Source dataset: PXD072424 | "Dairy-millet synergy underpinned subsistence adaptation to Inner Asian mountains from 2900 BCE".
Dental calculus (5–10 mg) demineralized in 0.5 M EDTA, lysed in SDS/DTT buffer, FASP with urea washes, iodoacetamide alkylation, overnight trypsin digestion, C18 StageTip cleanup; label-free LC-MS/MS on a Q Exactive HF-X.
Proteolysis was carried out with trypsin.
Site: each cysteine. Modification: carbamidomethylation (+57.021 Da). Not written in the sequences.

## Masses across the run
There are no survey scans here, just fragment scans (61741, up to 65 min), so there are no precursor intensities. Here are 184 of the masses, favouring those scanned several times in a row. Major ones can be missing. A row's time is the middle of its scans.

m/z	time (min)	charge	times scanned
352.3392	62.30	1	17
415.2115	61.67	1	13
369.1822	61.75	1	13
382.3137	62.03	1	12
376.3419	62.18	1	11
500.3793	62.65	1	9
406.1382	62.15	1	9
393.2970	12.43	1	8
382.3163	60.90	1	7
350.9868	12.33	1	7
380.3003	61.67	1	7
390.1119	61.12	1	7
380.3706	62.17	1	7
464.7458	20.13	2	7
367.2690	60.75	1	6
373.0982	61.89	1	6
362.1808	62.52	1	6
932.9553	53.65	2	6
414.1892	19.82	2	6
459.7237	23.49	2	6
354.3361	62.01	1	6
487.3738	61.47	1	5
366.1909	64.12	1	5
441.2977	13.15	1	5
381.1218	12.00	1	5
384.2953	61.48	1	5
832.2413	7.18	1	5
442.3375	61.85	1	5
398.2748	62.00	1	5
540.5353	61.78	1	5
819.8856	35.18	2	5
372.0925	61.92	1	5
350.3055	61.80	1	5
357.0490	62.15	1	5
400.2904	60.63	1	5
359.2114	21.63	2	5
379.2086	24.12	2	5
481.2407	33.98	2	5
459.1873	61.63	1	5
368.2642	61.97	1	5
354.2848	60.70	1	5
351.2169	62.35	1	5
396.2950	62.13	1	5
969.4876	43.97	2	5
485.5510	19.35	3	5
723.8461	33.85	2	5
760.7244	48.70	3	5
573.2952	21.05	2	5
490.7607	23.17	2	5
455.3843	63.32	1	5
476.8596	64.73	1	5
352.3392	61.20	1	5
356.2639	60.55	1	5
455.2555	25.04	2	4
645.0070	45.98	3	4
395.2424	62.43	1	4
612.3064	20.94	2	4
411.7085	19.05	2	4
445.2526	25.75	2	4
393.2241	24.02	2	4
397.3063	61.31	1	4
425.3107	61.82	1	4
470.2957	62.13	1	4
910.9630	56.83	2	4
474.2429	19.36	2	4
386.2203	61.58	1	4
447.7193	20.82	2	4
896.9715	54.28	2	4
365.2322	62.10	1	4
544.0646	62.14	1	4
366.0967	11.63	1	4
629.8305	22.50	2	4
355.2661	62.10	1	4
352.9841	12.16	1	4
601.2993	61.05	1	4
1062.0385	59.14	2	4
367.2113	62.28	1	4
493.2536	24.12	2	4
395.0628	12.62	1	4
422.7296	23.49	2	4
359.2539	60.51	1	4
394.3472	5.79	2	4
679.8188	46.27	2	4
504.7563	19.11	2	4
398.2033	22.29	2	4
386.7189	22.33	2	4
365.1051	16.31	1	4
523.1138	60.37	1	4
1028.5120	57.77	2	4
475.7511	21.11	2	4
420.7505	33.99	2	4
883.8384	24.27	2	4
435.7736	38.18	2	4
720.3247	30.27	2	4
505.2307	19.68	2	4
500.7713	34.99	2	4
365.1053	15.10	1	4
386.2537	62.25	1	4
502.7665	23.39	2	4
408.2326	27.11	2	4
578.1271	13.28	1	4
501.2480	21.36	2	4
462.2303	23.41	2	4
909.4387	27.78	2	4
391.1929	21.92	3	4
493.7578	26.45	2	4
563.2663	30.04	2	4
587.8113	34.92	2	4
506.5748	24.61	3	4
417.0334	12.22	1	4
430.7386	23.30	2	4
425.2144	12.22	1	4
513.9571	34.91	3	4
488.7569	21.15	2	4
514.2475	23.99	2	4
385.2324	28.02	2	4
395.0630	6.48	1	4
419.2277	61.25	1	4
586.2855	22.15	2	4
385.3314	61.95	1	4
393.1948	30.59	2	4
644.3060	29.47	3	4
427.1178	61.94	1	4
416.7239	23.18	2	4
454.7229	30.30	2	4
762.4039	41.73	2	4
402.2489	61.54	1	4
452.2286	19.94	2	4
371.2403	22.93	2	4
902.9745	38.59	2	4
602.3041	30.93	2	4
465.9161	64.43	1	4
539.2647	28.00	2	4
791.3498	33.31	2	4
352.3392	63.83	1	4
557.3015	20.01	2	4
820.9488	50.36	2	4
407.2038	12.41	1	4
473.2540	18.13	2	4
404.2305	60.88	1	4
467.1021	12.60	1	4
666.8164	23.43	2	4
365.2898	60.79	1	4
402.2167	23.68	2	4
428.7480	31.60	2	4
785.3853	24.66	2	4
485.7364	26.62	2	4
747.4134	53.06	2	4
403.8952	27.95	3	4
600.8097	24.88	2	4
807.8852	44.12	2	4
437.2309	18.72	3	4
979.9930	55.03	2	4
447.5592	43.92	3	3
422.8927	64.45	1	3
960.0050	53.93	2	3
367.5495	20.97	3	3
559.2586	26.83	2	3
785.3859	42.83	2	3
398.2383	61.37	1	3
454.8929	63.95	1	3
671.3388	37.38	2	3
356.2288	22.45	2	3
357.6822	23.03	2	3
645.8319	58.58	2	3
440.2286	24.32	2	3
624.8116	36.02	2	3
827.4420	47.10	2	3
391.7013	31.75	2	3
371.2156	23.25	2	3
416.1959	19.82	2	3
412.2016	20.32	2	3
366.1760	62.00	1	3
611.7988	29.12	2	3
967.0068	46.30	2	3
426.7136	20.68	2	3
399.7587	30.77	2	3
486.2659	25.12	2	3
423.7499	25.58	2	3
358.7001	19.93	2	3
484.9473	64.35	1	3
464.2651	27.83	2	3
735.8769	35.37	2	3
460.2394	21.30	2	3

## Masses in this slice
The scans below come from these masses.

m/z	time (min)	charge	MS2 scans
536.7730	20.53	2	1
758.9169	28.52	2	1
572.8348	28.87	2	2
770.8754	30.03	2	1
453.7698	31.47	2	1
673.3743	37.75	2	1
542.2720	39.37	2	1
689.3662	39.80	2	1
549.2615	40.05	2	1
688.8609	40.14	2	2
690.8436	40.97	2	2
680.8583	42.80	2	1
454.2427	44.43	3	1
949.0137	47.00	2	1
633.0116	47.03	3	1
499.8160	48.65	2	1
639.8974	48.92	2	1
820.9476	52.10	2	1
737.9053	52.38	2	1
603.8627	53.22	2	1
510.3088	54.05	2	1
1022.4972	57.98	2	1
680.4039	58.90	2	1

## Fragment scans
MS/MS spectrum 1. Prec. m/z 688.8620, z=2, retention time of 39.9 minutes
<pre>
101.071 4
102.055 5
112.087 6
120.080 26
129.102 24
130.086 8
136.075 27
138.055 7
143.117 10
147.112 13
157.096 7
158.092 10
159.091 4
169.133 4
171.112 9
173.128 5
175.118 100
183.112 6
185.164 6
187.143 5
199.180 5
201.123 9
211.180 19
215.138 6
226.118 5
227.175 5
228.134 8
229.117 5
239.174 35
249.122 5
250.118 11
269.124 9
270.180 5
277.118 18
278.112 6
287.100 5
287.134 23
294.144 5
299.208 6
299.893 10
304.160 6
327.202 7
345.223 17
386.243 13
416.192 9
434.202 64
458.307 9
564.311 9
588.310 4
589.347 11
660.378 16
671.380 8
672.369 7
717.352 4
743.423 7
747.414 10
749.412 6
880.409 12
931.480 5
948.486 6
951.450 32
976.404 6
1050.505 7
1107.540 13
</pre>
Peptide call: VGLGVAYENELGR
Assignment confidence: 99%
Peak annotations: imm(E) (102.055) | imm(R-NH3) (112.087) | a2 (129.102) | imm(Y) (136.075) | b2 (157.096) | y1-NH3 (158.092) | y1 (175.118) | int GLG (228.134) | b3 (270.180) | a4 (299.208) | b4 (327.202) | y3 (345.223) | y5 (588.310) | y6 (717.352) | y7 (880.409) | y8 (951.450) | y10 (1107.540)

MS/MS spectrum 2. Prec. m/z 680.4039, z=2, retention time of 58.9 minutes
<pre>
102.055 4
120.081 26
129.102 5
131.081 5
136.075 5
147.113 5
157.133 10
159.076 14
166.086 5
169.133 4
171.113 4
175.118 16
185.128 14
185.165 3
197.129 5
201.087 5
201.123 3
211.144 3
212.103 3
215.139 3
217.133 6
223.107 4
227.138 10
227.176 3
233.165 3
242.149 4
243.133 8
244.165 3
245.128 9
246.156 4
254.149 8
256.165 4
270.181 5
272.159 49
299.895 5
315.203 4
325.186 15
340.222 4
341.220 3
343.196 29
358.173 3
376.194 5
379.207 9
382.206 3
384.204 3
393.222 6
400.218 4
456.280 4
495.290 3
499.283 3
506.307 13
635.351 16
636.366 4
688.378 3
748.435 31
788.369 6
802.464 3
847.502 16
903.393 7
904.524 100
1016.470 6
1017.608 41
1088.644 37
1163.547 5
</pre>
Peptide call: SAIALGVLELFAR
Assignment confidence: 99%
Peak annotations: imm(E) (102.055) | imm(F) (120.081) | a2 (131.081) | int AI-CO (157.133) | b2 (159.076) | int LG (171.113) | y1 (175.118) | int AI (185.128) | int LE-CO (215.139) | int ALG (242.149) | int LE (243.133) | a3 (244.165) | y2 (246.156) | b3-H2O (254.149) | int AIA (256.165) | int LGV (270.181) | b3 (272.159) | a4 (315.203) | b4-H2O (325.186) | int ALGV (341.220) | b4 (343.196) | y3-NH3 (376.194) | y3 (393.222) | b5 (456.280) | b6-H2O (495.290) | y4 (506.307) | y5 (635.351) | y6 (748.435) | y7 (847.502) | y8 (904.524) | y9 (1017.608) | y10 (1088.644)

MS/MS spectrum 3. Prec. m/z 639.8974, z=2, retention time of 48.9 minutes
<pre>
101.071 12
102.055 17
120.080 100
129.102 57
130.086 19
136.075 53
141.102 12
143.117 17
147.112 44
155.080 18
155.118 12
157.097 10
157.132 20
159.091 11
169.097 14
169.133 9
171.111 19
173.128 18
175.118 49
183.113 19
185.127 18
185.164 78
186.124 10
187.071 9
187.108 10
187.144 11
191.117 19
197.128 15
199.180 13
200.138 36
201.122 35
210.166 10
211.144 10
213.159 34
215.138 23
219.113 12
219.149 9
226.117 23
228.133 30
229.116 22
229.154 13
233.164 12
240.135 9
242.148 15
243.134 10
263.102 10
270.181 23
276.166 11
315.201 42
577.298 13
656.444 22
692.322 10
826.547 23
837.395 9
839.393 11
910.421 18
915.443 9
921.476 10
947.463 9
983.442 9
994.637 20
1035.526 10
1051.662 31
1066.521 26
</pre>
Peptide call: NLGPAGLAVVLVR
Assignment confidence: 90%
Peak annotations: y1 (175.118) | a2 (200.138) | b2 (228.133) | y6 (656.444) | y8 (826.547) | y10 (994.637) | y11 (1051.662)

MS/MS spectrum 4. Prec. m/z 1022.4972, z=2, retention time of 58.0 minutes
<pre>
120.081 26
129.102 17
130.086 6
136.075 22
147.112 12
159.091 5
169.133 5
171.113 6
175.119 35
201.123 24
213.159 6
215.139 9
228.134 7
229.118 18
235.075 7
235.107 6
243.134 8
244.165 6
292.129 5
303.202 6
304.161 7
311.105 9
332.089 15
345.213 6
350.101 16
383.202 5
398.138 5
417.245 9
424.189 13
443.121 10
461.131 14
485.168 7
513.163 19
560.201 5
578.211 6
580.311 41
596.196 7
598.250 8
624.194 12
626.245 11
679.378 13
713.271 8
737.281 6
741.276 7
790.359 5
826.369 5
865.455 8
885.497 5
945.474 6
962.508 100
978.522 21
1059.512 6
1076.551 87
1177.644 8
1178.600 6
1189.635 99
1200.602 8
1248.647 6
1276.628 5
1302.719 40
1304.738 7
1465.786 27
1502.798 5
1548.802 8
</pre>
Peptide call: VEN(deam)SM(ox)YIINPWVYLER as its M+1 isotope
Assignment confidence: 90%
Peak annotations: imm(Y) (136.075) | imm(W) (159.091) | y1 (175.119) | a2 (201.123) | int LE-CO (215.139) | int IN (228.134) | b2 (229.118) | int SM(ox) (235.075) | int LE (243.134) | y2 (304.161) | int M(ox)Y (311.105) | int N(deam)SM(ox)-H2O (332.089) | int N(deam)SM(ox) (350.101) | int SM(ox)Y (398.138) | y3 (417.245) | int M(ox)YI (424.189) | int N(deam)SM(ox)Y (513.163) | b5-H2O (560.201) | b5 (578.211) | y4 (580.311) | y5 (679.378) | b6 (741.276) | b7-CH4SO (790.359) | y6 (865.455) | y7-NH3 (945.474) | y7 (962.508) | y8 (1076.551) | y9 (1189.635) | y10 (1302.719) | y11 (1465.786)

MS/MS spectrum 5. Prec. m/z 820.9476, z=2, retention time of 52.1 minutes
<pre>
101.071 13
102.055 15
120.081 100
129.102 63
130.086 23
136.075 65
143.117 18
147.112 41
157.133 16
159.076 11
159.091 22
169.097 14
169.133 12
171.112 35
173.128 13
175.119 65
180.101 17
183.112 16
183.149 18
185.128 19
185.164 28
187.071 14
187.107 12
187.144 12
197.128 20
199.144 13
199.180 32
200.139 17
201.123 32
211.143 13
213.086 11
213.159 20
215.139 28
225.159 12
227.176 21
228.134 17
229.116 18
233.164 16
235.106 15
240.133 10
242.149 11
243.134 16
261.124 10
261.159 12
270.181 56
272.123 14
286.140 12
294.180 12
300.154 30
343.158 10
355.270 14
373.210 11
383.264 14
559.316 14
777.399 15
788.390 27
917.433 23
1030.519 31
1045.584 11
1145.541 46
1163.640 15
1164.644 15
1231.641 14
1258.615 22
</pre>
Peptide call: IGVLIDLEGGDEALAR
Assignment confidence: 99%
Peak annotations: imm(E) (102.055) | a2 (143.117) | b2 (171.112) | y1 (175.119) | b3 (270.181) | int LEG (300.154) | a4 (355.270) | b4 (383.264) | y5 (559.316) | y8 (788.390) | y9 (917.433) | y10 (1030.519) | y11 (1145.541) | y12 (1258.615)

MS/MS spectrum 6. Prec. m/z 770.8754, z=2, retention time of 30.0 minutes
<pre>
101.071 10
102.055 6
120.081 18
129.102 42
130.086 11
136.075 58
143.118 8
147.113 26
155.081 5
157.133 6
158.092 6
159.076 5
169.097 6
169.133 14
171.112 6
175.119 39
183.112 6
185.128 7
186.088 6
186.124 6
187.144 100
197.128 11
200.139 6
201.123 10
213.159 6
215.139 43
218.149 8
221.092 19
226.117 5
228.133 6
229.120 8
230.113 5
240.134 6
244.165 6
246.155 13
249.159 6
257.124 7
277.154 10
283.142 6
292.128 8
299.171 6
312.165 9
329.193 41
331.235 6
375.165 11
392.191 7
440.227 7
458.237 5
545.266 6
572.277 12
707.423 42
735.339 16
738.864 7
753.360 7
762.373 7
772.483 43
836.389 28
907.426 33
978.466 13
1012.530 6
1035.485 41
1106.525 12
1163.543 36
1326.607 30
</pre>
Peptide call: TIYGAGAATYNEPGR
Assignment confidence: 99%
Peak annotations: imm(E) (102.055) | imm(Y) (136.075) | int PG (155.081) | y1-NH3 (158.092) | y1 (175.119) | int GAG (186.088) | a2 (187.144) | b2-H2O (197.128) | b2 (215.139) | int YG (221.092) | int IY-CO (249.159) | int GAGA (257.124) | int IY (277.154) | int YGA (292.128) | y3-NH3 (312.165) | y3 (329.193) | y4-H2O (440.227) | y4 (458.237) | b6-H2O (545.266) | y5 (572.277) | y6 (735.339) | y7 (836.389) | y8 (907.426) | y9 (978.466) | y10 (1035.485) | y11 (1106.525) | y12 (1163.543) | y13 (1326.607)

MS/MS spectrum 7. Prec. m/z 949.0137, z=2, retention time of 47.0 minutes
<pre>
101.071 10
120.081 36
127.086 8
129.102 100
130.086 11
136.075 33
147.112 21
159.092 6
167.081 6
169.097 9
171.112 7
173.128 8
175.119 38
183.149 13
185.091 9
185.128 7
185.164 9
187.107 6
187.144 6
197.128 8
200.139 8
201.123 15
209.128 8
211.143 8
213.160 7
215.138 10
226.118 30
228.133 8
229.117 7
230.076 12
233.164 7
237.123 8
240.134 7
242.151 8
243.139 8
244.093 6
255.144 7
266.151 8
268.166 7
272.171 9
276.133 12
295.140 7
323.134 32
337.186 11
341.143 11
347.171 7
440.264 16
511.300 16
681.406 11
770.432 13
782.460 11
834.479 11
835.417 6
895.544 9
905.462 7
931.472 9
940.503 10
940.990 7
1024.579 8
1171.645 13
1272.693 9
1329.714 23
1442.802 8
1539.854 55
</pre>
Peptide call: DNKPLGTFELTGIAPAPR
Assignment confidence: 99%
Peak annotations: imm(F) (120.081) | y1 (175.119) | b2 (230.076) | int APA (240.134) | int GIA (242.151) | y2-NH3 (255.144) | int PAP (266.151) | int PLG (268.166) | y2 (272.171) | int APAP (337.186) | b3-NH3 (341.143) | y4 (440.264) | y5 (511.300) | y7 (681.406) | y15(2+) (770.432) | y8 (782.460) | y16(2+) (834.479) | y9 (895.544) | prec-NH3(2+) (940.503) | y10 (1024.579) | y11 (1171.645) | y12 (1272.693) | y13 (1329.714) | y14 (1442.802) | y15 (1539.854)

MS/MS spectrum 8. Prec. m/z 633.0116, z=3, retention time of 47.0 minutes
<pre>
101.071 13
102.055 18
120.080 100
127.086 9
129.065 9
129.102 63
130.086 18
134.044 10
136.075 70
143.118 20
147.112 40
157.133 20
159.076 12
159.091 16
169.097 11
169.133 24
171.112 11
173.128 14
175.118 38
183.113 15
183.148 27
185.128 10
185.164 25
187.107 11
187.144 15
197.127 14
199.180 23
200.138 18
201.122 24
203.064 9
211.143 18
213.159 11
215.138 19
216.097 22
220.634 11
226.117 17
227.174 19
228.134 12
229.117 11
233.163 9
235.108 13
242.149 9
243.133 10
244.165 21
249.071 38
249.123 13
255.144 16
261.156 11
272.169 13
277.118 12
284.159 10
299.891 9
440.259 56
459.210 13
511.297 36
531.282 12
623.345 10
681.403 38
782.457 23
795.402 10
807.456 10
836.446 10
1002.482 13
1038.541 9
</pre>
The same neutral mass as scan 7, in a different charge state and at about the same time. The peaks in common include scan 7's y1, y2, y4, y5, y7 and y8.
Peptide call: DNKPLGTFELTGIAPAPR
Assignment confidence: 90%
Peak annotations: imm(E) (102.055) | imm(F) (120.080) | y1 (175.118) | y4(2+) (220.634) | int GIA (242.149) | y2-NH3 (255.144) | y2 (272.169) | y4 (440.259) | y5 (511.297) | y7 (681.403) | y8 (782.457) | b9 (1002.482)

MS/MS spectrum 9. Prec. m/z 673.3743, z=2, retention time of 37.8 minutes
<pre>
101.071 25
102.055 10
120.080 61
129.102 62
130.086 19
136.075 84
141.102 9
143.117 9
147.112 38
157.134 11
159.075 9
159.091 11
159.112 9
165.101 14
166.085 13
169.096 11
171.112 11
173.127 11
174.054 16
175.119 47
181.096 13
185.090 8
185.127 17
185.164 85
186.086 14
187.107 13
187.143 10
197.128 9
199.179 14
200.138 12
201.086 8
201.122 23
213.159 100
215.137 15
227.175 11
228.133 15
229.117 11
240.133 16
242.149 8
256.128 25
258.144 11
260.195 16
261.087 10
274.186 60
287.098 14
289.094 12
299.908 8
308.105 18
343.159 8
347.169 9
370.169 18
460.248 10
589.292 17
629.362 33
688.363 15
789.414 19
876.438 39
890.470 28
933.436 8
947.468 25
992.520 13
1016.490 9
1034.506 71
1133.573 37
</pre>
Peptide call: VLVSASTVEADVR
Assignment confidence: 99%
Peak annotations: imm(E) (102.055) | y1 (175.119) | a2 (185.164) | b2 (213.159) | int VSA-H2O (240.133) | int VSA (258.144) | y2 (274.186) | y4 (460.248) | y5 (589.292) | y6 (688.363) | y7 (789.414) | y8 (876.438) | y9 (947.468) | y10-H2O (1016.490) | y10 (1034.506) | y11 (1133.573)

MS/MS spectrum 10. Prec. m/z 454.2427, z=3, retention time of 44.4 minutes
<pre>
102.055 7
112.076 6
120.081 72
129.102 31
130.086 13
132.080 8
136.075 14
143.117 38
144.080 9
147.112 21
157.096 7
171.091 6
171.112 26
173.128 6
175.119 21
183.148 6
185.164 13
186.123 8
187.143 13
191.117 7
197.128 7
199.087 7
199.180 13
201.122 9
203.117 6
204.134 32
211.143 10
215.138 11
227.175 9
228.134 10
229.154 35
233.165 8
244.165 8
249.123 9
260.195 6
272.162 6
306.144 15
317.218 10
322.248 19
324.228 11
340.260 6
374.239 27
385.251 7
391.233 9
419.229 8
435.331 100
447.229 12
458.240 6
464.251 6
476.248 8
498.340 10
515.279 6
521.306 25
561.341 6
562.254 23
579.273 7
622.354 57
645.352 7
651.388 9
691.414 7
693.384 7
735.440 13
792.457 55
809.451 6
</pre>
Peptide call: GLVAAVEAADAM(ox)VK
Assignment confidence: 90%
Peak annotations: imm(E) (102.055) | y1-H2O (129.102) | y1-NH3 (130.086) | a2 (143.117) | y1 (147.112) | b2 (171.112) | y2-NH3 (229.154) | y4-NH3 (447.229) | y4 (464.251) | y5-CH4SO (515.279) | y5-NH3 (562.254) | y5 (579.273) | b7-H2O (622.354) | b8-H2O (693.384)

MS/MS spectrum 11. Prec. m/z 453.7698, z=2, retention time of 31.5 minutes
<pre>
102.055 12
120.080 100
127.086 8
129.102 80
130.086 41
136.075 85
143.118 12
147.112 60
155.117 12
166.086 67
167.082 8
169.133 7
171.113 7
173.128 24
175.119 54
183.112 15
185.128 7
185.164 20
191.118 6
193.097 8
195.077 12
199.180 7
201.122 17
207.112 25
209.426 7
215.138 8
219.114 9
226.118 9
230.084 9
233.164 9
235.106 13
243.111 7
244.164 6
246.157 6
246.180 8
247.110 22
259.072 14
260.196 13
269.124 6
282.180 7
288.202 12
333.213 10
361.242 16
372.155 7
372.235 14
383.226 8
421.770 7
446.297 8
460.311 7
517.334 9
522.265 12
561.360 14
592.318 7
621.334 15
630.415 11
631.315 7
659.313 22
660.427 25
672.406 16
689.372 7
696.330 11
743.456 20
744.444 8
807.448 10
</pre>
Peptide call: no peptide assigned

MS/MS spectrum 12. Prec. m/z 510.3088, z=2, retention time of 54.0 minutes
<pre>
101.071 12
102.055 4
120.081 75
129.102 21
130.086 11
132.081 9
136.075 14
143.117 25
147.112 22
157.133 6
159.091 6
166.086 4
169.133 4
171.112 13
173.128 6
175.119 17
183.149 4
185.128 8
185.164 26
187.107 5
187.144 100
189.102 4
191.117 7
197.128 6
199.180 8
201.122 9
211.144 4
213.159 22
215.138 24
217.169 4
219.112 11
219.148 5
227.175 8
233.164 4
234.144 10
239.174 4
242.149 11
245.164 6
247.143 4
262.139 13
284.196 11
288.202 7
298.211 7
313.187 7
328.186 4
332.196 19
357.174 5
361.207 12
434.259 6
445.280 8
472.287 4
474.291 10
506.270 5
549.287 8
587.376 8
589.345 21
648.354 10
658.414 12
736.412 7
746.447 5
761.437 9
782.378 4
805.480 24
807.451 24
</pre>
Peptide call: VLAFPGLFR
Assignment confidence: 98%
Peak annotations: imm(F) (120.081) | y1 (175.119) | a2 (185.164) | b2 (213.159) | b3 (284.196) | int LAF (332.196) | y5 (589.345) | y6 (736.412) | y7 (807.451)

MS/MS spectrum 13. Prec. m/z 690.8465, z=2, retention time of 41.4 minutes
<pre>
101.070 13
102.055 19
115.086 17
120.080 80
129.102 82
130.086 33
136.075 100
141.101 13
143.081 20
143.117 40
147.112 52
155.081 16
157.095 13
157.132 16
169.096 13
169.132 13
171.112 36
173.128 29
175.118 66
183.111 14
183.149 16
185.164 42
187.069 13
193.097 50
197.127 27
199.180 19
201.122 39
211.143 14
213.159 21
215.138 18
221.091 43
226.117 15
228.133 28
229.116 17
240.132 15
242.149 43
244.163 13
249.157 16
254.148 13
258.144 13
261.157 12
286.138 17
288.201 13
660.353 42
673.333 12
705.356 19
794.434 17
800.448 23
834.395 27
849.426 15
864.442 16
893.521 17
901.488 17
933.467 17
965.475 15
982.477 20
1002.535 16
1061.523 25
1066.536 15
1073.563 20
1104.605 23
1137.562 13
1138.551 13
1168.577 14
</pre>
Peptide call: GYVGAVEAADAMVK
Assignment confidence: 90%
Peak annotations: imm(E) (102.055) | y1-H2O (129.102) | y1-NH3 (130.086) | imm(Y) (136.075) | y1 (147.112) | a2 (193.097) | b2 (221.091) | int VGA (228.133) | y7 (705.356) | y8 (834.395) | y9 (933.467) | y11 (1061.523)

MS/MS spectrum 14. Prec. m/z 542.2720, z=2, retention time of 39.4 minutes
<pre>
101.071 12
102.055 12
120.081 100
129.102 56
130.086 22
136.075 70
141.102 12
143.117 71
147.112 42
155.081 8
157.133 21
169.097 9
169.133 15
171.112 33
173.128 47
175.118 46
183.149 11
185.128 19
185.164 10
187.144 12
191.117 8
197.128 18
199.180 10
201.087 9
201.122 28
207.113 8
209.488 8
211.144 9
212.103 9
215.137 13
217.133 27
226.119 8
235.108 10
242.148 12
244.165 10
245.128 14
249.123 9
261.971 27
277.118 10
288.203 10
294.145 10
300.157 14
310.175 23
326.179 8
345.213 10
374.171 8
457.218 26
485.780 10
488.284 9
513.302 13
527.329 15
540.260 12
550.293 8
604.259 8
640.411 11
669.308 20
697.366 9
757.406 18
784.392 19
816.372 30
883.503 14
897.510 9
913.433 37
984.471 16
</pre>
Peptide call: VAESFEFVR
Assignment confidence: 90%
Peak annotations: imm(E) (102.055) | imm(F) (120.081) | a2 (143.117) | b2 (171.112) | y1 (175.118) | b3 (300.157) | y7(2+) (457.218) | y4 (550.293) | y5 (697.366) | y6 (784.392) | y7 (913.433) | y8 (984.471)

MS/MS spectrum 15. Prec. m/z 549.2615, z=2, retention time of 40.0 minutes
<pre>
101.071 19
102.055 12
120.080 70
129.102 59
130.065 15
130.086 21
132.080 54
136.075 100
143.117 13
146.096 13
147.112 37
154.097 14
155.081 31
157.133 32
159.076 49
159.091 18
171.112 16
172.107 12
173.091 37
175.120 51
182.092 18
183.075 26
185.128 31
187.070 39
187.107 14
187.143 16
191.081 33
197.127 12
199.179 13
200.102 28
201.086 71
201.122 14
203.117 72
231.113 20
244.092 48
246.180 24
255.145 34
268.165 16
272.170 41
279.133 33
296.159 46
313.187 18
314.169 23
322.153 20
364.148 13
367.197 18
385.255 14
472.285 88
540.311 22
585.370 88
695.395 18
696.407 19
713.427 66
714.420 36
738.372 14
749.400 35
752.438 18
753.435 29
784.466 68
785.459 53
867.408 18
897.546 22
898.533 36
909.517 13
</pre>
Peptide call: unidentified

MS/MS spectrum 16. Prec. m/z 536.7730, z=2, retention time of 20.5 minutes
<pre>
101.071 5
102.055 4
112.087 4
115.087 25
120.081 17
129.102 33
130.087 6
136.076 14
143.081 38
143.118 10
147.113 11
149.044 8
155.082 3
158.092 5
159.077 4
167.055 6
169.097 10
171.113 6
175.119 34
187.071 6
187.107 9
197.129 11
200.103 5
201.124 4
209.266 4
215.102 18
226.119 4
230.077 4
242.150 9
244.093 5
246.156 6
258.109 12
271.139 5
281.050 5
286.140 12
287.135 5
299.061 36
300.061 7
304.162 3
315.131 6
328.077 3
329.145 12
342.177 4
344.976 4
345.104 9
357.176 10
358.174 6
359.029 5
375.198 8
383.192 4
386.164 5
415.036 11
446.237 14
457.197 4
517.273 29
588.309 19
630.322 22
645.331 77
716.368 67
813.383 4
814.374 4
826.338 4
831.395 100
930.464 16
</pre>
Peptide call: AAVDAGAAAAER
Assignment confidence: 99%
Peak annotations: imm(E) (102.055) | imm(R-NH3) (112.087) | a2 (115.087) | b2 (143.081) | int AV-CO (143.118) | y1-NH3 (158.092) | int DA-CO (159.077) | int AV (171.113) | y1 (175.119) | int DA (187.071) | int VD-CO (187.107) | int AGA (200.103) | int VD (215.102) | b3 (242.150) | int DAG (244.093) | int AGAA (271.139) | int AVD (286.140) | y2-NH3 (287.135) | y2 (304.162) | int DAGA (315.131) | b4 (357.176) | y3-NH3 (358.174) | y3 (375.198) | y4 (446.237) | y5 (517.273) | y6 (588.309) | y7 (645.331) | y8 (716.368) | y9-H2O (813.383) | y9-NH3 (814.374) | y9 (831.395) | y10 (930.464)

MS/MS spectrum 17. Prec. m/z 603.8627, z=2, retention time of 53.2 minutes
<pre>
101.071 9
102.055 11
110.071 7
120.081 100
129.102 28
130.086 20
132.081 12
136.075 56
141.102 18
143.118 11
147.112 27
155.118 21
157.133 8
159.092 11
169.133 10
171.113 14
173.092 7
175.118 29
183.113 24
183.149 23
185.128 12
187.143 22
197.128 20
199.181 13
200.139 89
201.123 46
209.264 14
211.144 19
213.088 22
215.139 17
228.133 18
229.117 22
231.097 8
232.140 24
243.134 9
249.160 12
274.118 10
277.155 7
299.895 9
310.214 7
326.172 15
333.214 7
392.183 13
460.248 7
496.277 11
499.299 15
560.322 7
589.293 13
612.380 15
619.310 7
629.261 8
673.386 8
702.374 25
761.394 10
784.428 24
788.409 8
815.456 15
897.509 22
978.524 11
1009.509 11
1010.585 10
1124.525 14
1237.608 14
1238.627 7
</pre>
Peptide call: VPLLGDIPGLGR
Assignment confidence: 99%
Peak annotations: a2 (169.133) | y1 (175.118) | b2 (197.128) | y2 (232.140) | b3 (310.214) | y5 (499.299) | y6 (612.380) | y8 (784.428) | y9 (897.509)

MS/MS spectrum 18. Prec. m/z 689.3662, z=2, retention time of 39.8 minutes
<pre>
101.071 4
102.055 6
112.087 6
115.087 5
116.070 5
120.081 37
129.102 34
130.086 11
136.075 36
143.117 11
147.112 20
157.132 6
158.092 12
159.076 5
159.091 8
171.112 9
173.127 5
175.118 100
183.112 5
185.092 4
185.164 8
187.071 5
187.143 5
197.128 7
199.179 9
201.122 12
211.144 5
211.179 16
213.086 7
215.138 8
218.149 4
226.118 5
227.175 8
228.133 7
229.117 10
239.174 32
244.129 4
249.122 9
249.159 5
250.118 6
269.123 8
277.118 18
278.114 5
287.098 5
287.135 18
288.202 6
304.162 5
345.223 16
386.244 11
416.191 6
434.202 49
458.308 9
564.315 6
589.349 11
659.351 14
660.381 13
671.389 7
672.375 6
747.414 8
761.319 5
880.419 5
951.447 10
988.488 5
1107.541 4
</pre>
Peptide call: VGLGVAYENELGR as its M+1 isotope
Assignment confidence: 98%
Peak annotations: imm(E) (102.055) | imm(R-NH3) (112.087) | a2 (129.102) | imm(Y) (136.075) | y1-NH3 (158.092) | y1 (175.118) | int GLG (228.133) | y3 (345.223) | b7 (660.381) | y7 (880.419) | y8 (951.447) | y10 (1107.541)

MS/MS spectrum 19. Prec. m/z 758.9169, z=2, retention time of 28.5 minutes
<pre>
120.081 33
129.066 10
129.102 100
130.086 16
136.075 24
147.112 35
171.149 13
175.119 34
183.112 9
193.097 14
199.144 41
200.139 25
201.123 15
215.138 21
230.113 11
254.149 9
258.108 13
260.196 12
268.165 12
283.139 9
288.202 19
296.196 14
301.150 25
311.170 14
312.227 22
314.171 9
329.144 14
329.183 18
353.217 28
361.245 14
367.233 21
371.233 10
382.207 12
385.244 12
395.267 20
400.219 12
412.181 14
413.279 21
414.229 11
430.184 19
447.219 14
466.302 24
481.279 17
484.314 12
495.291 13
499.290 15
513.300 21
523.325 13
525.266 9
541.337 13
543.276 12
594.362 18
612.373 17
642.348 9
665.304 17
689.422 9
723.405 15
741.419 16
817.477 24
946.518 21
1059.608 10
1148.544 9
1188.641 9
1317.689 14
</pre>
Peptide call: AKEQ(deam)LEGAGATVTLK
Assignment confidence: 99%
Peak annotations: y1-H2O (129.102) | y1-NH3 (130.086) | y1 (147.112) | b2-NH3 (183.112) | b2 (200.139) | int GAT (230.113) | int EGA (258.108) | y2 (260.196) | int AGAT (301.150) | b3-H2O (311.170) | b3 (329.183) | y3 (361.245) | y7 (689.422) | y14(2+) (723.405) | y9 (817.477) | y10 (946.518) | y11 (1059.608) | y12 (1188.641) | y13 (1317.689)

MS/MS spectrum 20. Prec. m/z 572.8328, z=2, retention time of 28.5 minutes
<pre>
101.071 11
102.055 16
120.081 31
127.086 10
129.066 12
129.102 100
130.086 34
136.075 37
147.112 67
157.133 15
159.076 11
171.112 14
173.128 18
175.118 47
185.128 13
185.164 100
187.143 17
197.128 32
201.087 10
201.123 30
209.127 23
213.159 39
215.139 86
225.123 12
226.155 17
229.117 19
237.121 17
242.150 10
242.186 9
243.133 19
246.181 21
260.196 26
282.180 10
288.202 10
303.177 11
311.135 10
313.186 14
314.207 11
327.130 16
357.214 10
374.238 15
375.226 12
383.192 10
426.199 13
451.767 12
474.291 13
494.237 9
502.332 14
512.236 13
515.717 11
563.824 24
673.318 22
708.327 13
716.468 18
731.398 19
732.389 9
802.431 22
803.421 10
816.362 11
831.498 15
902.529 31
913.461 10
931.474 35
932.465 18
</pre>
Peptide call: ELAN(deam)TIKNIK
Assignment confidence: 99%
Peak annotations: a1 (102.055) | y1-H2O (129.102) | y1-NH3 (130.086) | y1 (147.112) | a2 (215.139) | b2-H2O (225.123) | y2-H2O (242.186) | b2 (243.133) | y2 (260.196) | y3-NH3 (357.214) | y3 (374.238) | y8(2+) (451.767) | y4 (502.332) | b5-H2O (512.236) | prec-H2O(2+) (563.824) | y6 (716.468) | y7 (831.498) | y8 (902.529)

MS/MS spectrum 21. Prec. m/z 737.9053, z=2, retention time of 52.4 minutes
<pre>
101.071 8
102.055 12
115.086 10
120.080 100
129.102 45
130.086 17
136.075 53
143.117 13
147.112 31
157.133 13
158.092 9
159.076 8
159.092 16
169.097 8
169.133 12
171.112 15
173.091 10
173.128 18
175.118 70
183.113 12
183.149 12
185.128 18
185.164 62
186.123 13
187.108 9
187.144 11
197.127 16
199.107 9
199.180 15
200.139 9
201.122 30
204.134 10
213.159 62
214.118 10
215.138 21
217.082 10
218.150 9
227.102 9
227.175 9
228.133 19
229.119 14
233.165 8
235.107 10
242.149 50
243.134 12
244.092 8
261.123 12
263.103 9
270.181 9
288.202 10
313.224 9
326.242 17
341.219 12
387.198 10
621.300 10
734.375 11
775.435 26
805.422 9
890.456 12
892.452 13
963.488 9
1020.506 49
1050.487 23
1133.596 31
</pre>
Peptide call: LVLVCDPFIEAAK
Assignment confidence: 99%
Peak annotations: imm(E) (102.055) | imm(F) (120.080) | y1-H2O (129.102) | y1-NH3 (130.086) | y1 (147.112) | a2 (185.164) | y2-H2O (200.139) | y2-NH3 (201.122) | b2 (213.159) | y2 (218.150) | b3 (326.242) | y7 (775.435) | y8 (890.456) | y9 (1050.487)

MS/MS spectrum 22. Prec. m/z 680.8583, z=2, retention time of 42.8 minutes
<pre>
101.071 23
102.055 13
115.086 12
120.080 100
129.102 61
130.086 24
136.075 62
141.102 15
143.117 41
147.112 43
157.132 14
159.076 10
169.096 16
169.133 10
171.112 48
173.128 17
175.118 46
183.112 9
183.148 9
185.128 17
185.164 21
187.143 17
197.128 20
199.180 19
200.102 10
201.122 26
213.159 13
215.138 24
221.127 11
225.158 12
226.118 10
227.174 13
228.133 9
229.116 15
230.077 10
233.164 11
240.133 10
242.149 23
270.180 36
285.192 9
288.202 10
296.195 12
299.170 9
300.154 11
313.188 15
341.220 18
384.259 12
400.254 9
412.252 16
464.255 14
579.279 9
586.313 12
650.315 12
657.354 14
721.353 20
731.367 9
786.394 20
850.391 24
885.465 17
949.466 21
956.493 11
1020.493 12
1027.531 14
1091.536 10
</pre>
Same neutral mass as scan 10, in a different charge state, but 2 min earlier. The peaks in common include that scan's b2, y1, y4 and y5.
Peptide call: GLVAAVEAADAM(ox)VK
Assignment confidence: 99%
Peak annotations: imm(E) (102.055) | y1-H2O (129.102) | y1-NH3 (130.086) | a2 (143.117) | y1 (147.112) | b2 (171.112) | int VAA (242.149) | b3 (270.180) | int AVE (300.154) | b4 (341.220) | a5 (384.259) | y4-CH4SO (400.254) | b5 (412.252) | y4 (464.255) | y5 (579.279) | y6-CH4SO (586.313) | y6 (650.315) | y7-CH4SO (657.354) | y7 (721.353) | y8-CH4SO (786.394) | y8 (850.391) | y9-CH4SO (885.465) | y9 (949.466) | y10 (1020.493) | y11-CH4SO (1027.531) | y11 (1091.536)

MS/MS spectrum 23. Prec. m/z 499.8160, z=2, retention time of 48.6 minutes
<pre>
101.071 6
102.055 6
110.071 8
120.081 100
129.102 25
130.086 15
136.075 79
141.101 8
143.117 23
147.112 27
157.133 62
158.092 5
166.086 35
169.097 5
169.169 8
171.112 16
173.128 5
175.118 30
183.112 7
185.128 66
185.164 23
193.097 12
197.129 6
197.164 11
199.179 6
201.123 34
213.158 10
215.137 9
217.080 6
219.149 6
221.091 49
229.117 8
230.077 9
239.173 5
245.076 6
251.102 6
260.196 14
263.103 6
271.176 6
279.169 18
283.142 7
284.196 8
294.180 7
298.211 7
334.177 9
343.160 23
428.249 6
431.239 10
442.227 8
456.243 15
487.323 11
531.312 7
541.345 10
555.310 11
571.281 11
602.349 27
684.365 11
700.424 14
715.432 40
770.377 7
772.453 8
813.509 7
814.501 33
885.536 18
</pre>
Peptide call: LAVIDNLLK
Assignment confidence: 99%
Peak annotations: y1-H2O (129.102) | y1-NH3 (130.086) | y1 (147.112) | a2 (157.133) | b2 (185.128) | y2 (260.196) | b3 (284.196) | int IDN (343.160) | int VIDN (442.227) | int IDNL (456.243) | y4 (487.323) | y5 (602.349) | y6 (715.432) | y7 (814.501) | y8 (885.536)

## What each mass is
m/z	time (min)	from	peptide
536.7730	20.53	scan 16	AAVDAGAAAAER
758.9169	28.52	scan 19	AKEQ(deam)LEGAGATVTLK
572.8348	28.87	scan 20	ELAN(deam)TIKNIK
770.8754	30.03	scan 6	TIYGAGAATYNEPGR
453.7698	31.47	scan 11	no label
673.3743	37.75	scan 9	VLVSASTVEADVR
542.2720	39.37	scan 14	VAESFEFVR
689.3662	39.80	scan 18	VGLGVAYENELGR as its M+1 isotope
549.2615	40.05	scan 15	no label
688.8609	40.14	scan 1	VGLGVAYENELGR
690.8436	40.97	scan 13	GYVGAVEAADAMVK
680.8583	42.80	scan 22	GLVAAVEAADAM(ox)VK
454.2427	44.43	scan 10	GLVAAVEAADAM(ox)VK
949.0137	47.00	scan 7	DNKPLGTFELTGIAPAPR
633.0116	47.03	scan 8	DNKPLGTFELTGIAPAPR
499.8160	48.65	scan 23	LAVIDNLLK
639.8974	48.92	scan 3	NLGPAGLAVVLVR
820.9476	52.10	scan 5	IGVLIDLEGGDEALAR
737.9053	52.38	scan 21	LVLVCDPFIEAAK
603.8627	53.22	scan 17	VPLLGDIPGLGR
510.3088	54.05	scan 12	VLAFPGLFR
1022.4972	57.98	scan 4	VEN(deam)SM(ox)YIINPWVYLER as its M+1 isotope
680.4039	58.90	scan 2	SAIALGVLELFAR